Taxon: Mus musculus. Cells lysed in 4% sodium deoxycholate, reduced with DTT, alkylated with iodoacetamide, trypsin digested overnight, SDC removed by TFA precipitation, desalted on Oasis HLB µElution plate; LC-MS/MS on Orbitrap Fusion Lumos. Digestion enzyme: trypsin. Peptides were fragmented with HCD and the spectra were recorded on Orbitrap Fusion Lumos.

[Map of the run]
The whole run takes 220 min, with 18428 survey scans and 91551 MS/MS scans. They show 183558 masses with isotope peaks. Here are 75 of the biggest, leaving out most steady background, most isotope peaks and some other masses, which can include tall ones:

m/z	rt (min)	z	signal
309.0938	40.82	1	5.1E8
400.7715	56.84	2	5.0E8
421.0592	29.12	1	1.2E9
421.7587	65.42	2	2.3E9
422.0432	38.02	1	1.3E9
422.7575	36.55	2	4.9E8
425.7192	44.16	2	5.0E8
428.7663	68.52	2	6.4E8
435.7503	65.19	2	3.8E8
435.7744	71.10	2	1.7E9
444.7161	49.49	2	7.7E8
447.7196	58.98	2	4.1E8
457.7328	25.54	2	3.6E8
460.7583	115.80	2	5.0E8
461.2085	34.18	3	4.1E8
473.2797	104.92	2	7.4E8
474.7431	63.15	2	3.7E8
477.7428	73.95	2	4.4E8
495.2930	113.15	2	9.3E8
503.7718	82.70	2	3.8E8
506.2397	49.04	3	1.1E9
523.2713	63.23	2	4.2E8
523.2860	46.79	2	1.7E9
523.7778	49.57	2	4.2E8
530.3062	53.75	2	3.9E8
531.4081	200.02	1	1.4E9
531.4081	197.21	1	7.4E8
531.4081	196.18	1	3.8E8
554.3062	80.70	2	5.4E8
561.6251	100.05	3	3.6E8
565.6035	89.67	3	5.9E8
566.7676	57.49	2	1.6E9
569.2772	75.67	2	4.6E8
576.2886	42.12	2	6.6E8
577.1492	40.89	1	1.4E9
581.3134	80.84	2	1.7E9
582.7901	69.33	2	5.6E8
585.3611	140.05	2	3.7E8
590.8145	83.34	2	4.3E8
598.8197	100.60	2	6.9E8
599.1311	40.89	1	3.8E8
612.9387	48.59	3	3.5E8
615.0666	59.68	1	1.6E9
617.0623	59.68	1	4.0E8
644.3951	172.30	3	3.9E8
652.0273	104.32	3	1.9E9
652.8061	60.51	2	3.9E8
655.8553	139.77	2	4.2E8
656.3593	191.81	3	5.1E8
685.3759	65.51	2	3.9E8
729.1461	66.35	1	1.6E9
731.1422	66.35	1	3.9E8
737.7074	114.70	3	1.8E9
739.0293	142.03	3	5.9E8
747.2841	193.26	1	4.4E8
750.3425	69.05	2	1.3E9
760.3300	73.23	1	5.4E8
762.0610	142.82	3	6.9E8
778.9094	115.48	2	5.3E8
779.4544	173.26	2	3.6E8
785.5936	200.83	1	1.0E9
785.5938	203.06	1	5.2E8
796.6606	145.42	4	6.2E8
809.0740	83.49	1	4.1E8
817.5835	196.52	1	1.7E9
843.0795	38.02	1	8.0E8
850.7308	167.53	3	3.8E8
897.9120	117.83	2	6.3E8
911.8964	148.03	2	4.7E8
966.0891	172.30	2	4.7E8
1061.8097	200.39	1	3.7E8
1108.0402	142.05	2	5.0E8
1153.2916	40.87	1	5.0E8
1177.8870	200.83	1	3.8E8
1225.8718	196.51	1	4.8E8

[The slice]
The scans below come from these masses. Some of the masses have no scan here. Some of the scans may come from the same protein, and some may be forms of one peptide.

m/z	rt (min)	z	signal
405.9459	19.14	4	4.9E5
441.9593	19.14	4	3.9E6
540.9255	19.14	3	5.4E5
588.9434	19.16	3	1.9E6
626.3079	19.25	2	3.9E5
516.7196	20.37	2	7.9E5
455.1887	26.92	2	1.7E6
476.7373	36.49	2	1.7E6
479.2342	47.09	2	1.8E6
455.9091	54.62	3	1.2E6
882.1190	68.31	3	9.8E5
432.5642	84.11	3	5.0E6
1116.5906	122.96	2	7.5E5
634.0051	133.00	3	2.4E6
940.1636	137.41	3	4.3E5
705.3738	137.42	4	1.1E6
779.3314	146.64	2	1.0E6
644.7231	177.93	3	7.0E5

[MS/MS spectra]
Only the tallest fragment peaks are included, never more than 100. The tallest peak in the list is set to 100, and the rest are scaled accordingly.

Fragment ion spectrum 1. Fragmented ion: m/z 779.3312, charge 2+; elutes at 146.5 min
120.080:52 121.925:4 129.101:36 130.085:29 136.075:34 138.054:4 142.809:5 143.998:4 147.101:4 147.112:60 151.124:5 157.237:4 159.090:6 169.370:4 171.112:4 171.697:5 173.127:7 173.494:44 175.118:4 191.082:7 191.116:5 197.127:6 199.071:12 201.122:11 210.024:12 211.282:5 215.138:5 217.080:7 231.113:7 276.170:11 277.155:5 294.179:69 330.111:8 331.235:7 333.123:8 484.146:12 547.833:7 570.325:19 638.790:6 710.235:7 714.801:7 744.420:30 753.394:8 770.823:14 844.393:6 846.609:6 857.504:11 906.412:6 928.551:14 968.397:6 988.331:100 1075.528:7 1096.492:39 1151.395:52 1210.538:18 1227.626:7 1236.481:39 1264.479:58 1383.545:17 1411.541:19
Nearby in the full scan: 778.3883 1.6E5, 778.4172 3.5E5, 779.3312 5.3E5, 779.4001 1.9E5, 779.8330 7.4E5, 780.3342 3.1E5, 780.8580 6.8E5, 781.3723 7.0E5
Putative peptide: none found

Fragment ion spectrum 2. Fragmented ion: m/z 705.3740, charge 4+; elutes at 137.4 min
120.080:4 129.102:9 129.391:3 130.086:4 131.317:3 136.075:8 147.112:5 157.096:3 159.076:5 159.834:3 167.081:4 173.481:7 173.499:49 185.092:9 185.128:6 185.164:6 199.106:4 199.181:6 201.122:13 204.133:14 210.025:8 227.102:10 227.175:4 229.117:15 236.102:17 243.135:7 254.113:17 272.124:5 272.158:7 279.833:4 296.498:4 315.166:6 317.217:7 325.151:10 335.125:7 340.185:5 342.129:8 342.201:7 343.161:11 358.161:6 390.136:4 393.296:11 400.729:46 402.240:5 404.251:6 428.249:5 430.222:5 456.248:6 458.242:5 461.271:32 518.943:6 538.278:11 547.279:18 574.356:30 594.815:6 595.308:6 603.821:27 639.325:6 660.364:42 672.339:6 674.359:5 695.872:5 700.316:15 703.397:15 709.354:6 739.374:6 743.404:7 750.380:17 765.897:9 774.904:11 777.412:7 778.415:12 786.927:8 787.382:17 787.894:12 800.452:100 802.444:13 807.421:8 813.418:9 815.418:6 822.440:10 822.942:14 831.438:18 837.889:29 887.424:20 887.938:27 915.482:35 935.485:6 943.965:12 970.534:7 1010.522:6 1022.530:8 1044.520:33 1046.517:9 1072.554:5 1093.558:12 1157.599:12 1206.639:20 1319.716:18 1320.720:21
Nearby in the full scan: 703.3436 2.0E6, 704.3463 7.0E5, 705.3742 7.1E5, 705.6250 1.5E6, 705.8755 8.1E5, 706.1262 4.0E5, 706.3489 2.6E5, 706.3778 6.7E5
Putative peptide: KKYDLESASAILPSSALEDPELGSLGK
Confidence: confident, 99%
From: Rab11 family-interacting protein 5 (Rab11fip5, Q8R361)
Identified fragments: 147.11 y1; 204.13 y2; 317.22 y3; 404.25 y4; 461.27 y5; 574.36 y6; 703.40 y7; 800.45 y8; 400.73 y8^2; 915.48 y9; 458.24 y9^2; 1044.52 y10; 1157.60 y11; 750.38 y15^2; 129.10 b2^2; 777.41 b6; 935.49 b8; 1093.56 b10; 547.28 b10^2; 1206.64 b11; 603.82 b11^2; 1319.72 b12; 660.36 b12^2; 831.44 b16^2; 130.09 y1-NH3; 538.28 b10-H2O^2; 594.82 b11-H2O^2; 595.31 b11-NH3^2; 743.40 b14-H2O^2; 786.93 b15-H2O^2; 822.44 b16-H2O^2; 157.10 internal PS-CO; 159.08 internal SA; 167.08 internal PS-H2O; 185.09 internal PS; 185.13 internal AI; 199.11 internal PE-CO; 199.18 internal IL-CO; 201.12 internal SL; 227.10 internal PE; 227.18 internal IL; 229.12 internal DL; 243.14 internal LE; 254.11 internal PSS-H2O; 272.12 internal PSS; 272.16 internal SAI; 315.17 internal GSLG; 340.19 internal PEL; 342.13 internal EDP; 343.16 internal PSSA; 358.16 internal DLE; 456.25 internal PSSAL; 136.08 Y immonium; 822.94 b16-H2O^2 iso1; 1320.72 b12 iso1

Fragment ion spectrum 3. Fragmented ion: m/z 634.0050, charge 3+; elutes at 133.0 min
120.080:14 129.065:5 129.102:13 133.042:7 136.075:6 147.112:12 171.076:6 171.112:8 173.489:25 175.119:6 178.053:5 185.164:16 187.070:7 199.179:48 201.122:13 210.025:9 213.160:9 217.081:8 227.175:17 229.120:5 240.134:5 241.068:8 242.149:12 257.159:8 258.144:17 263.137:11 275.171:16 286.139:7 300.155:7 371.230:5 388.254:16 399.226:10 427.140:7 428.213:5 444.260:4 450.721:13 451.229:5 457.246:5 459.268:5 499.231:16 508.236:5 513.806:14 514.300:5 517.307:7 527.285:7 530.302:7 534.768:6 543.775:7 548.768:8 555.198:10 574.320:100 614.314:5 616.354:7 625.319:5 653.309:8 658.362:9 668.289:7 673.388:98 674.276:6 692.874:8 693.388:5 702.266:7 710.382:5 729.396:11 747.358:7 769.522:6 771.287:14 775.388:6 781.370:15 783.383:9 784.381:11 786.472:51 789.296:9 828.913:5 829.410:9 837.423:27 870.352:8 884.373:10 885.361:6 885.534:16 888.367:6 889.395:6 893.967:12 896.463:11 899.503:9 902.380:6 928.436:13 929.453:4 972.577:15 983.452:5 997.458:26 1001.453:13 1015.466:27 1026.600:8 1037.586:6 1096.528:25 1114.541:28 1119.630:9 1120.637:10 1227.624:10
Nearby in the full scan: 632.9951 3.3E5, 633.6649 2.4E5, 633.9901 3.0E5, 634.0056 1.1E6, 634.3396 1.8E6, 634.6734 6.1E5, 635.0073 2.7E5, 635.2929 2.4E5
Putative peptide: LLC[+57.0215]EHQFSVIVGELQK
Confidence: confident, 99%
From: Nuclear pore complex protein Nup155 (Nup155, Q99P88)
Identified fragments: 147.11 y1; 275.17 y2; 388.25 y3; 517.31 y4; 574.32 y5; 673.39 y6; 786.47 y7; 885.53 y8; 972.58 y9; 1119.63 y10; 692.87 y12^2; 837.42 y14^2; 893.97 y15^2; 227.18 b2; 653.31 b5; 781.37 b6; 928.44 b7; 1015.47 b8; 508.24 b8^2; 1114.54 b9; 1227.62 b10; 614.31 b10^2; 129.10 y1-H2O; 257.16 y2-H2O; 258.14 y2-NH3; 371.23 y3-NH3; 828.91 y14-NH3^2; 997.46 b8-H2O; 499.23 b8-H2O^2; 1096.53 b9-H2O; 548.77 b9-H2O^2; 199.18 a2; 185.16 internal VI-CO; 187.07 internal GE; 213.16 internal VI; 242.15 internal LQ; 286.14 internal VGE; 300.16 internal GEL; 399.23 internal IVGE; 427.14 internal C[+57.0215]EH; 428.21 internal GELQ; 555.20 internal C[+57.0215]EHQ; 120.08 F immonium; 133.04 C(cam) immonium; 829.41 y14-NH3^2 iso1; 1120.64 y10 iso1

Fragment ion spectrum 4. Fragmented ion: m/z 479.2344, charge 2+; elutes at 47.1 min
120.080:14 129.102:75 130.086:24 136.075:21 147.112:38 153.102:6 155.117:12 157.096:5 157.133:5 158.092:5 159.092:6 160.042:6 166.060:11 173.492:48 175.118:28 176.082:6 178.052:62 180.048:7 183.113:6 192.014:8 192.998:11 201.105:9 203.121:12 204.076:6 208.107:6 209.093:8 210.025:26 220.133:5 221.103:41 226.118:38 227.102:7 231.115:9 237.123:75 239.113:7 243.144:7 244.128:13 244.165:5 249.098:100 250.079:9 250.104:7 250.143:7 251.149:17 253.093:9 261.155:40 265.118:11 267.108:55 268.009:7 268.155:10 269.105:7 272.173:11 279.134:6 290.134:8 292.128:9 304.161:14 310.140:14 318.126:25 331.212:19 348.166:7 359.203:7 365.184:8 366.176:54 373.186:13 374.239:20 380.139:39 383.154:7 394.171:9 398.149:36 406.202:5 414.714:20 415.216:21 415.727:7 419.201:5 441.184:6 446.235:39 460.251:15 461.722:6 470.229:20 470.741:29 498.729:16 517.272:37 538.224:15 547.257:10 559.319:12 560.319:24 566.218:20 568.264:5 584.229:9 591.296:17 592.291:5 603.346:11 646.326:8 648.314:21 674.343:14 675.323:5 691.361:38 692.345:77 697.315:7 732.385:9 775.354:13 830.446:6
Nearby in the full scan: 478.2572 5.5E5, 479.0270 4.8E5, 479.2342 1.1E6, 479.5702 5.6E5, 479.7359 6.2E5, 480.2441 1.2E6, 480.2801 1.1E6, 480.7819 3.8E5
Putative peptide: EHMWLNK
Confidence: confident, 99%
From: Nuclear antigen Sp100 (Sp100, Q8C405)
Identified fragments: 147.11 y1; 261.16 y2; 374.24 y3; 560.32 y4; 691.36 y5; 414.71 y6^2; 267.11 b2; 398.15 b3; 584.23 b4; 697.32 b5; 129.10 y1-H2O; 130.09 y1-NH3; 243.14 y2-H2O; 244.13 y2-NH3; 674.34 y5-NH3; 406.20 y6-NH3^2; 249.10 b2-H2O; 380.14 b3-H2O; 566.22 b4-H2O; 239.11 a2; 470.23 p-H2O^2; 159.09 W immonium

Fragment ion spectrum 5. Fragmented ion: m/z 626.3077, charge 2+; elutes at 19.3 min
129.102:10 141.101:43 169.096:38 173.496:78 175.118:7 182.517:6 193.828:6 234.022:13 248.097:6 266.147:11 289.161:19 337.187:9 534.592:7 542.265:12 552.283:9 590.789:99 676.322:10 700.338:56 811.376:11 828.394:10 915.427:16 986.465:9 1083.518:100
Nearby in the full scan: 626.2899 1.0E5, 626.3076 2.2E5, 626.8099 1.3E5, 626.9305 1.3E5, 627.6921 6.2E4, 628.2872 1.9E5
Putative peptide: APPASQPAQDGGR
Confidence: confident, 99%
From: Carnosine N-methyltransferase (Carnmt1, Q80UY1)
Identified fragments: 175.12 y1; 289.16 y3; 700.34 y7; 828.39 y8; 915.43 y9; 986.47 y10; 1083.52 y11; 542.27 y11^2; 590.79 y12^2; 169.10 b2; 266.15 b3; 337.19 b4; 552.28 b6; 811.38 y8-NH3; 141.10 a2

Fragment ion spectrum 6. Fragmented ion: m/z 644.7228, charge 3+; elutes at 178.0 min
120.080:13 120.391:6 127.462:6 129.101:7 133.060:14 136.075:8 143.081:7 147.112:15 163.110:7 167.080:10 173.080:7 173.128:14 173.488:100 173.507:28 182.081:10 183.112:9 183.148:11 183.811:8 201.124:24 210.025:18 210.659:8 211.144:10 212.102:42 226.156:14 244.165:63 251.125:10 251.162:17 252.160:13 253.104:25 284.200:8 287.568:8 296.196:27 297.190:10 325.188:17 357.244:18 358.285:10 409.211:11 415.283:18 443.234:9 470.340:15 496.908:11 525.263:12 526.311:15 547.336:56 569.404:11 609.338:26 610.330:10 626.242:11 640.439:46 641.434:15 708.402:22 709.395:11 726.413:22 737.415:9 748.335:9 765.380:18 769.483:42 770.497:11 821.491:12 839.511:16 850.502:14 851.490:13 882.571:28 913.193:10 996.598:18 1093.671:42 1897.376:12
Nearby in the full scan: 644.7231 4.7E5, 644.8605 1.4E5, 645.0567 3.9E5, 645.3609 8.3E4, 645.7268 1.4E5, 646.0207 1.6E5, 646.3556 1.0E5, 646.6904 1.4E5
Putative peptide: unassigned

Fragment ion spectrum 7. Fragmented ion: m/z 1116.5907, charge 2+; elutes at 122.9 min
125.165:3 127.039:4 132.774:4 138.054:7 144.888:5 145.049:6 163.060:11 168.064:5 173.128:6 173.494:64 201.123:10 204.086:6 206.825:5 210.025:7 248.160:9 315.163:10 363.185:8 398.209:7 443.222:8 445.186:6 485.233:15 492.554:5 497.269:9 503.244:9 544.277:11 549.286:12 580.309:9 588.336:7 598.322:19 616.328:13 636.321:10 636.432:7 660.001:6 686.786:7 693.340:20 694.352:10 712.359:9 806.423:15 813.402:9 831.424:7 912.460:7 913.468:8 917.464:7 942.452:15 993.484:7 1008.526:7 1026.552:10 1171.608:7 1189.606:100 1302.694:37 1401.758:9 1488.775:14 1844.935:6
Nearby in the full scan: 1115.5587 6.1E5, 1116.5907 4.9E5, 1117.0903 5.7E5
Putative peptide: TVTSGGIQSVLPASQLGSSVDTK
Confidence: confident, 99%
From: Rab11 family-interacting protein 5 (Rab11fip5, Q8R361)
Identified fragments: 248.16 y2; 363.19 y3; 549.29 y5; 636.32 y6; 693.34 y7; 806.42 y8; 1189.61 y12; 1302.69 y13; 1401.76 y14; 1488.78 y15; 201.12 b2; 503.24 b6; 616.33 b7; 831.42 b9; 917.46 y9-NH3; 1171.61 y12-H2O; 485.23 b6-H2O; 598.32 b7-H2O; 813.40 b9-H2O; 913.47 b10-NH3; 1026.55 b11-NH3; 173.13 a2; 588.34 a7; 315.16 internal QSV; 497.27 internal PASQL

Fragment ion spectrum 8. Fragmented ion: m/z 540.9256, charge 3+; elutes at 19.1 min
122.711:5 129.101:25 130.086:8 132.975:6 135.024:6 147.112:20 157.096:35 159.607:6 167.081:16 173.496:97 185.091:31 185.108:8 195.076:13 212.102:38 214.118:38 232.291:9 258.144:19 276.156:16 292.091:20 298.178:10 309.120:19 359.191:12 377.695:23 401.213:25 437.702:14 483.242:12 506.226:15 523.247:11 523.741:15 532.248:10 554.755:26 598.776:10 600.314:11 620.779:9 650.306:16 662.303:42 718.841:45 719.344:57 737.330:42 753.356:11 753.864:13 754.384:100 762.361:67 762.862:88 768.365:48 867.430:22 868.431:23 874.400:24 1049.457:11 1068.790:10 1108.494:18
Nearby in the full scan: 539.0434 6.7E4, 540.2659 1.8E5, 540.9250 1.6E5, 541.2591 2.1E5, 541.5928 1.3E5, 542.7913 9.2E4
Putative peptide: PSLGASPHHSSTGEEK
Confidence: confident, 99%
From: Rab11 family-interacting protein 5 (Rab11fip5, Q8R361)
Identified fragments: 147.11 y1; 276.16 y2; 650.31 y6; 737.33 y7; 874.40 y8; 437.70 y8^2; 506.23 y9^2; 1108.49 y10; 554.76 y10^2; 662.30 y13^2; 718.84 y14^2; 762.36 y15^2; 185.09 b2; 298.18 b3; 129.10 y1-H2O; 130.09 y1-NH3; 258.14 y2-H2O; 753.36 y15-H2O^2; 167.08 b2-H2O; 157.10 a2; 719.34 y14^2 iso1; 753.86 y15-H2O^2 iso1; 762.86 y15^2 iso1

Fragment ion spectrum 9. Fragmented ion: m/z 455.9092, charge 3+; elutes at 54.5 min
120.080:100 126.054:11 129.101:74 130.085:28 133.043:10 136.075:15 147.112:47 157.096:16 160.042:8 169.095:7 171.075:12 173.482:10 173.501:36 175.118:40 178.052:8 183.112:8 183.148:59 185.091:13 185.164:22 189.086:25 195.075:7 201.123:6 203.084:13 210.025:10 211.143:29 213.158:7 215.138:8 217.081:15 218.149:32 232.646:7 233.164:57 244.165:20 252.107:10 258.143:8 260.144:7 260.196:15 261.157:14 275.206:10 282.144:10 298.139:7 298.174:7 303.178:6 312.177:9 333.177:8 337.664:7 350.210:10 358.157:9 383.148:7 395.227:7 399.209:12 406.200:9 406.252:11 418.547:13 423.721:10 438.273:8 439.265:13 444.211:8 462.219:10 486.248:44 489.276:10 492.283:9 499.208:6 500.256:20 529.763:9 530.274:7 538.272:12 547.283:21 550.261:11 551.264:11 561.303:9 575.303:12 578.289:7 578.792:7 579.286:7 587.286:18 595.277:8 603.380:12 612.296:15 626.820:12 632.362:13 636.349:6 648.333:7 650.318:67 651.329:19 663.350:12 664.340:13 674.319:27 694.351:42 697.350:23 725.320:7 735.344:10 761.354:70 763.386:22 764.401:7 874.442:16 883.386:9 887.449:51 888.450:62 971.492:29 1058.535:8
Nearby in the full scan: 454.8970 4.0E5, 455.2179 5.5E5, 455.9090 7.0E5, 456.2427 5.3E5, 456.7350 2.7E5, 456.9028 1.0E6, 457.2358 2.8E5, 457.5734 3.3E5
Putative peptide: LPPSPLSSSTSHR
Confidence: confident, 99%
From: Zinc finger CCCH-type antiviral protein 1 (Zc3hav1, Q3UPF5)
Identified fragments: 175.12 y1; 312.18 y2; 399.21 y3; 500.26 y4; 587.29 y5; 674.32 y6; 337.66 y6^2; 761.35 y7; 874.44 y8; 971.49 y9; 486.25 y9^2; 1058.54 y10; 529.76 y10^2; 578.29 y11^2; 626.82 y12^2; 211.14 b2; 395.23 b4; 492.28 b5; 183.15 a2; 282.14 internal PPS; 298.17 internal SPL; 578.79 y11^2 iso1

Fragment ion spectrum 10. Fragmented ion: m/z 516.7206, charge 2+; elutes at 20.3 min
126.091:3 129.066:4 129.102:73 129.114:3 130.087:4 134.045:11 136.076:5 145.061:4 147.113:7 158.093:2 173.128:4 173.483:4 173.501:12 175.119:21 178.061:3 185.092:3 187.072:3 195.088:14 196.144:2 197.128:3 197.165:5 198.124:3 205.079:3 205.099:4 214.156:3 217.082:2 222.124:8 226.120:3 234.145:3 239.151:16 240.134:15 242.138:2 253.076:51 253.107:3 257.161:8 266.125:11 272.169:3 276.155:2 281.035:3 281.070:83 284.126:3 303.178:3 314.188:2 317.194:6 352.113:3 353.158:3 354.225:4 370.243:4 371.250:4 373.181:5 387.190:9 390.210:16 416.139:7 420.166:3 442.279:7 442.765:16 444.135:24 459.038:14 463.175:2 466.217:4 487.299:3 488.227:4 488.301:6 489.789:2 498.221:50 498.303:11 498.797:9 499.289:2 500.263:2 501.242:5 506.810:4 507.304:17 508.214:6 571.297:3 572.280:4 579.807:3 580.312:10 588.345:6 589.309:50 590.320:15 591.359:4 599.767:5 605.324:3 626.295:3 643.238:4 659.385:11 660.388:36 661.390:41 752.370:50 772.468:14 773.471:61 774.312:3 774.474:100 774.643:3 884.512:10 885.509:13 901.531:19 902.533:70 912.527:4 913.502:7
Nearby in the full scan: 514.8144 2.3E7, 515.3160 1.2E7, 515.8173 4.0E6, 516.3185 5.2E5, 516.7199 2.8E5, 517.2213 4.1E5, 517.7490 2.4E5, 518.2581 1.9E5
Putative peptide: C[+39.9949]HYAQSQR
Confidence: likely, 65%
From: Zinc finger CCCH-type antiviral protein 1 (Zc3hav1, Q3UPF5), if the peptide is right
Identified fragments: 175.12 y1; 303.18 y2; 390.21 y3; 589.31 y5; 752.37 y6; 281.07 b2; 444.14 b3; 158.09 y1-NH3; 373.18 y3-NH3; 500.26 y4-H2O; 501.24 y4-NH3; 571.30 y5-H2O; 572.28 y5-NH3; 253.08 a2; 416.14 a3; 129.11 R immonium; 136.08 Y immonium

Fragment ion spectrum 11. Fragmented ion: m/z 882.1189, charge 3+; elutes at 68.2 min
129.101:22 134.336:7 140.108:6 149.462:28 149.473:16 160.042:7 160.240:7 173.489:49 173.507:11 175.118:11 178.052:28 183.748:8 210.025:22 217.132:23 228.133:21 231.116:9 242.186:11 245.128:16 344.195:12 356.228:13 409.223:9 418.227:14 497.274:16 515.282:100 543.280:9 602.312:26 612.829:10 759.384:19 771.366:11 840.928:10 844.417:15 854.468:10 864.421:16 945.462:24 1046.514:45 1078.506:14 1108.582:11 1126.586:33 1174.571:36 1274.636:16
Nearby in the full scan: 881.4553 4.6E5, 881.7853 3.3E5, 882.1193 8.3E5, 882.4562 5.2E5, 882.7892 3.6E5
Putative peptide: unidentified
A peptide near this m/z would explain some peaks: LKNPSSQVSGQPFVQTTNQSPPSSK/3 at m/z 881.79, with 242.19 b2; 356.23 b3; 418.23 y4; 515.28 y5; 602.31 y6; 844.42 y8; 854.47 b8; 945.46 y9; 1046.51 y10; 1126.59 b11; 1174.57 y11

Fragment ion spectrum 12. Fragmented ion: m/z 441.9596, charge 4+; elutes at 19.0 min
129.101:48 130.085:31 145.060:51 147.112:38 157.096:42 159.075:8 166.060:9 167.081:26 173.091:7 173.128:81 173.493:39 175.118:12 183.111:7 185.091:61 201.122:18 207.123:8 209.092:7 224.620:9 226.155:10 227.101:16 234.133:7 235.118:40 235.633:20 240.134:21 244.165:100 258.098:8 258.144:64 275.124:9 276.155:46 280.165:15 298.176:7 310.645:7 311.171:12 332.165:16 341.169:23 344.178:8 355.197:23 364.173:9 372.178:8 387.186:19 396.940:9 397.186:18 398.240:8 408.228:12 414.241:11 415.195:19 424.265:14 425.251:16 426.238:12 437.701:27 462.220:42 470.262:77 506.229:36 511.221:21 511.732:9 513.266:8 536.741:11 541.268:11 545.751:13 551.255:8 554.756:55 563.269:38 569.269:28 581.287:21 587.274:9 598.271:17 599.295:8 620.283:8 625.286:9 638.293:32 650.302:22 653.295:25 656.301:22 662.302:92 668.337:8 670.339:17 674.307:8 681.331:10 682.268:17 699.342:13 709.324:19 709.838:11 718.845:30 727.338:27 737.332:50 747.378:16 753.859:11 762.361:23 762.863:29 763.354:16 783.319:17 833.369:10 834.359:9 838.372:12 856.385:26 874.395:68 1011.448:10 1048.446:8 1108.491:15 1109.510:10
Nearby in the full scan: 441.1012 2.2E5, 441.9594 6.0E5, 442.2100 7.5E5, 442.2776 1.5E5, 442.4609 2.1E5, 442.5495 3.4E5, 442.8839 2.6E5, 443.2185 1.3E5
Compared with scan 8, the neutral mass is about 144.05 Da heavier. The two peak together, so the shorter may have broken off the longer in the ion source. Shared peaks include scan 8's y8, y8^2, y9^2, y10, y10^2, y13^2, y14^2 and y15^2.
Putative peptide: GSPSLGASPHHSSTGEEK
Confidence: confident, 99%
From: Rab11 family-interacting protein 5 (Rab11fip5, Q8R361)
Identified fragments: 147.11 y1; 276.16 y2; 462.22 y4; 563.27 y5; 650.30 y6; 737.33 y7; 874.40 y8; 437.70 y8^2; 1011.45 y9; 506.23 y9^2; 1108.49 y10; 554.76 y10^2; 598.27 y11^2; 662.30 y13^2; 718.85 y14^2; 762.36 y15^2; 145.06 b2; 129.10 y1-H2O; 130.09 y1-NH3; 258.14 y2-H2O; 387.19 y3-H2O; 856.39 y8-H2O; 545.75 y10-H2O^2; 625.29 y12-NH3^2; 653.30 y13-H2O^2; 709.84 y14-H2O^2; 280.17 internal PSL-H2O; 298.18 internal PSL; 355.20 internal PSLG; 372.18 internal PHH; 426.24 internal PSLGA; 513.27 internal PSLGAS; 762.86 y15^2 iso1

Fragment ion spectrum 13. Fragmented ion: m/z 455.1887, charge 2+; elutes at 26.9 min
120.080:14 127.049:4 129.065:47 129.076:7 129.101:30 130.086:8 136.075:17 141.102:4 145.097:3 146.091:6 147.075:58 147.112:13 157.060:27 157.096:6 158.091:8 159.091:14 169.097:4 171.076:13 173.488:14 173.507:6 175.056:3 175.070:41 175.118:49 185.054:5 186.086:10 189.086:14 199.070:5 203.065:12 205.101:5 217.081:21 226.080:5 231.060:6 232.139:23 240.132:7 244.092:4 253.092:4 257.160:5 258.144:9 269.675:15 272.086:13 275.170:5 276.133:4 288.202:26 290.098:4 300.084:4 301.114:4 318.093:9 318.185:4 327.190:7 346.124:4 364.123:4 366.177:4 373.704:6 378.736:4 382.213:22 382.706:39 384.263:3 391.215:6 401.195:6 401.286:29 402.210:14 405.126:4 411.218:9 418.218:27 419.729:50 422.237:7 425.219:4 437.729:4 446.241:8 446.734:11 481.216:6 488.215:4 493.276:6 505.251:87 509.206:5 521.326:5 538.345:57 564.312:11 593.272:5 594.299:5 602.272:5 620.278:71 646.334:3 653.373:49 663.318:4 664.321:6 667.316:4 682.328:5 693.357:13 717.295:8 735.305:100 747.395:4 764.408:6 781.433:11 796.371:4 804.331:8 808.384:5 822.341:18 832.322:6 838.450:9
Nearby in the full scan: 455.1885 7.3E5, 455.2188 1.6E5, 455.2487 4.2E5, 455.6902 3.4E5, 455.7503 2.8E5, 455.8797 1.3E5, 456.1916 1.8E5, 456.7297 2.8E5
Putative peptide: SSDDSWGR
Confidence: confident, 99%
From: Rab11 family-interacting protein 5 (Rab11fip5, Q8R361)
Identified fragments: 175.12 y1; 232.14 y2; 418.22 y3; 505.25 y4; 620.28 y5; 735.31 y6; 822.34 y7; 175.07 b2; 290.10 b3; 405.13 b4; 158.09 y1-NH3; 401.20 y3-NH3; 602.27 y5-H2O; 717.30 y6-H2O; 804.33 y7-H2O; 157.06 b2-H2O; 272.09 b3-H2O; 147.08 a2; 185.05 internal SD-H2O; 203.07 internal SD; 231.06 internal DD; 300.08 internal SDD-H2O; 318.09 internal SDD; 159.09 W immonium
Probably co-isolated: TDEAAFQK/2 at m/z 455.22, with 147.11 y1; 217.08 b2; 275.17 y2; 346.12 b3; 422.24 y3; 493.28 y4; 564.31 y5; 693.36 y6; 808.38 y7

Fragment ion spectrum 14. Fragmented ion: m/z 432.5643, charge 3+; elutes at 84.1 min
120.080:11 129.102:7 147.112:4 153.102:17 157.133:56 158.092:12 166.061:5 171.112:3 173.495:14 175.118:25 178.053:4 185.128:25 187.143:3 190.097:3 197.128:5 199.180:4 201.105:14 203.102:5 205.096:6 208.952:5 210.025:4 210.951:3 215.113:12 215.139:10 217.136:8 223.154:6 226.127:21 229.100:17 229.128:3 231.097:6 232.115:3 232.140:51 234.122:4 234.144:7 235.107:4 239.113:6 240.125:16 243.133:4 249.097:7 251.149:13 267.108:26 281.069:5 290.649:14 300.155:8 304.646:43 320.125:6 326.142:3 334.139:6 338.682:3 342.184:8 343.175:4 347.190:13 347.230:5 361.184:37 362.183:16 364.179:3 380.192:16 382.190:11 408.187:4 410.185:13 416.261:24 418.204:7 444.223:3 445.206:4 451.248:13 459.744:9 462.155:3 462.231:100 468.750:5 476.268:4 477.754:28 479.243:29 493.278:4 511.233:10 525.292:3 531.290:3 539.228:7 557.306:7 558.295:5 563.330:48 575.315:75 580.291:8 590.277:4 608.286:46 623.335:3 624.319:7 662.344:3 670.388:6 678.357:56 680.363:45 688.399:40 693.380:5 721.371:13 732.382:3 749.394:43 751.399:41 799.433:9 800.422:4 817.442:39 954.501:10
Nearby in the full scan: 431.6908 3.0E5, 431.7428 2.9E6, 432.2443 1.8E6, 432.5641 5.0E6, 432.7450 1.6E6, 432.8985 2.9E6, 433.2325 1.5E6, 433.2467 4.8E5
Putative peptide: no reliable match

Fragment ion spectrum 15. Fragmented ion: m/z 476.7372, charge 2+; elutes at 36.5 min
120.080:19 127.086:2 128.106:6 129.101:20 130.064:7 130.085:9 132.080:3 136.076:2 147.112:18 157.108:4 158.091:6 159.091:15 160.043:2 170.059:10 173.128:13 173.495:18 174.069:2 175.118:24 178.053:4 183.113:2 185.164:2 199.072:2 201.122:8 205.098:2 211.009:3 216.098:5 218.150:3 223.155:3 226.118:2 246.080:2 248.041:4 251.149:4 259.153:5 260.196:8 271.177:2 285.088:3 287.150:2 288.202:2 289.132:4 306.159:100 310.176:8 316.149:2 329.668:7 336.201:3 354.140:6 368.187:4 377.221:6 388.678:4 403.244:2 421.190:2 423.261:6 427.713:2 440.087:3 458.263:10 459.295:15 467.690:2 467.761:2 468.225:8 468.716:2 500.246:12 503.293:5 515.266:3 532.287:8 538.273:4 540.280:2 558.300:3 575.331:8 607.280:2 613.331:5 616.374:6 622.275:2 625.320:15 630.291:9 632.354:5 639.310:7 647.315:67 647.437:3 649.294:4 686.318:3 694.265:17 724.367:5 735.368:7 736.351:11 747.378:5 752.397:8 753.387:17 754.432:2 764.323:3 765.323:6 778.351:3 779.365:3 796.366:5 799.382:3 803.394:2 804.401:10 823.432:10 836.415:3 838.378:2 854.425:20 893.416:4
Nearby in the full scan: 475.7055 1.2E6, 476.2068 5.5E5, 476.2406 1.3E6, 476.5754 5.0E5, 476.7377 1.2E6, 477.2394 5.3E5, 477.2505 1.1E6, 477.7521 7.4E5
Putative peptide: RFVEDMR
Confidence: confident, 99%
From: Nuclear antigen Sp100 (Sp100, Q8C405)
Identified fragments: 175.12 y1; 306.16 y2; 421.19 y3; 649.29 y5; 796.37 y6; 403.24 b3; 532.29 b4; 647.32 b5; 778.35 b6; 157.11 y1-H2O; 158.09 y1-NH3; 289.13 y2-NH3; 316.15 y5-H2O^2; 287.15 b2-NH3; 515.27 b4-NH3; 630.29 b5-NH3; 468.23 p-NH3^2; 120.08 F immonium

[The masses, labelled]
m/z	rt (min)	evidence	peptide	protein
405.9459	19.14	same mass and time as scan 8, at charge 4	PSLGASPHHSSTGEEK	Rab11fip5
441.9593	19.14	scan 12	GSPSLGASPHHSSTGEEK	Rab11fip5
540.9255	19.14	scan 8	PSLGASPHHSSTGEEK	Rab11fip5
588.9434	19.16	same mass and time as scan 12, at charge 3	GSPSLGASPHHSSTGEEK	Rab11fip5
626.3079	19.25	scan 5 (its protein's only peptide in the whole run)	APPASQPAQDGGR	Carnmt1 (rests on one peptide)
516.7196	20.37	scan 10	C[+39.9949]HYAQSQR (uncertain)	Zc3hav1, if the peptide is right
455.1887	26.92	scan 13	SSDDSWGR	Rab11fip5
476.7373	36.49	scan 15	RFVEDMR	Sp100
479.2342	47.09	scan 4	EHMWLNK	Sp100
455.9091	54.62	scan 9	LPPSPLSSSTSHR	Zc3hav1
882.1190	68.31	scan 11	no label	-
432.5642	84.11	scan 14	no label	-
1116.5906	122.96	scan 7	TVTSGGIQSVLPASQLGSSVDTK	Rab11fip5
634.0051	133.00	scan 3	LLC[+57.0215]EHQFSVIVGELQK	Nup155
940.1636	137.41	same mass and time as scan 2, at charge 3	KKYDLESASAILPSSALEDPELGSLGK	Rab11fip5
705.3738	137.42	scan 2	KKYDLESASAILPSSALEDPELGSLGK	Rab11fip5
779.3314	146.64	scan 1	no label	-
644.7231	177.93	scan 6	no label	-

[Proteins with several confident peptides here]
- Scans 2, 7, 8, 12 and 13: 5 peptides of Rab11 family-interacting protein 5 (Rab11fip5, Q8R361). These scans cover residues 201-227, 382-389, 479-496 and 553-575 of its 645 residues.
- Scans 4 and 15: 2 peptides of Nuclear antigen Sp100 (Sp100, Q8C405). These scans cover residues 512-518 and 533-539 of its 591 residues.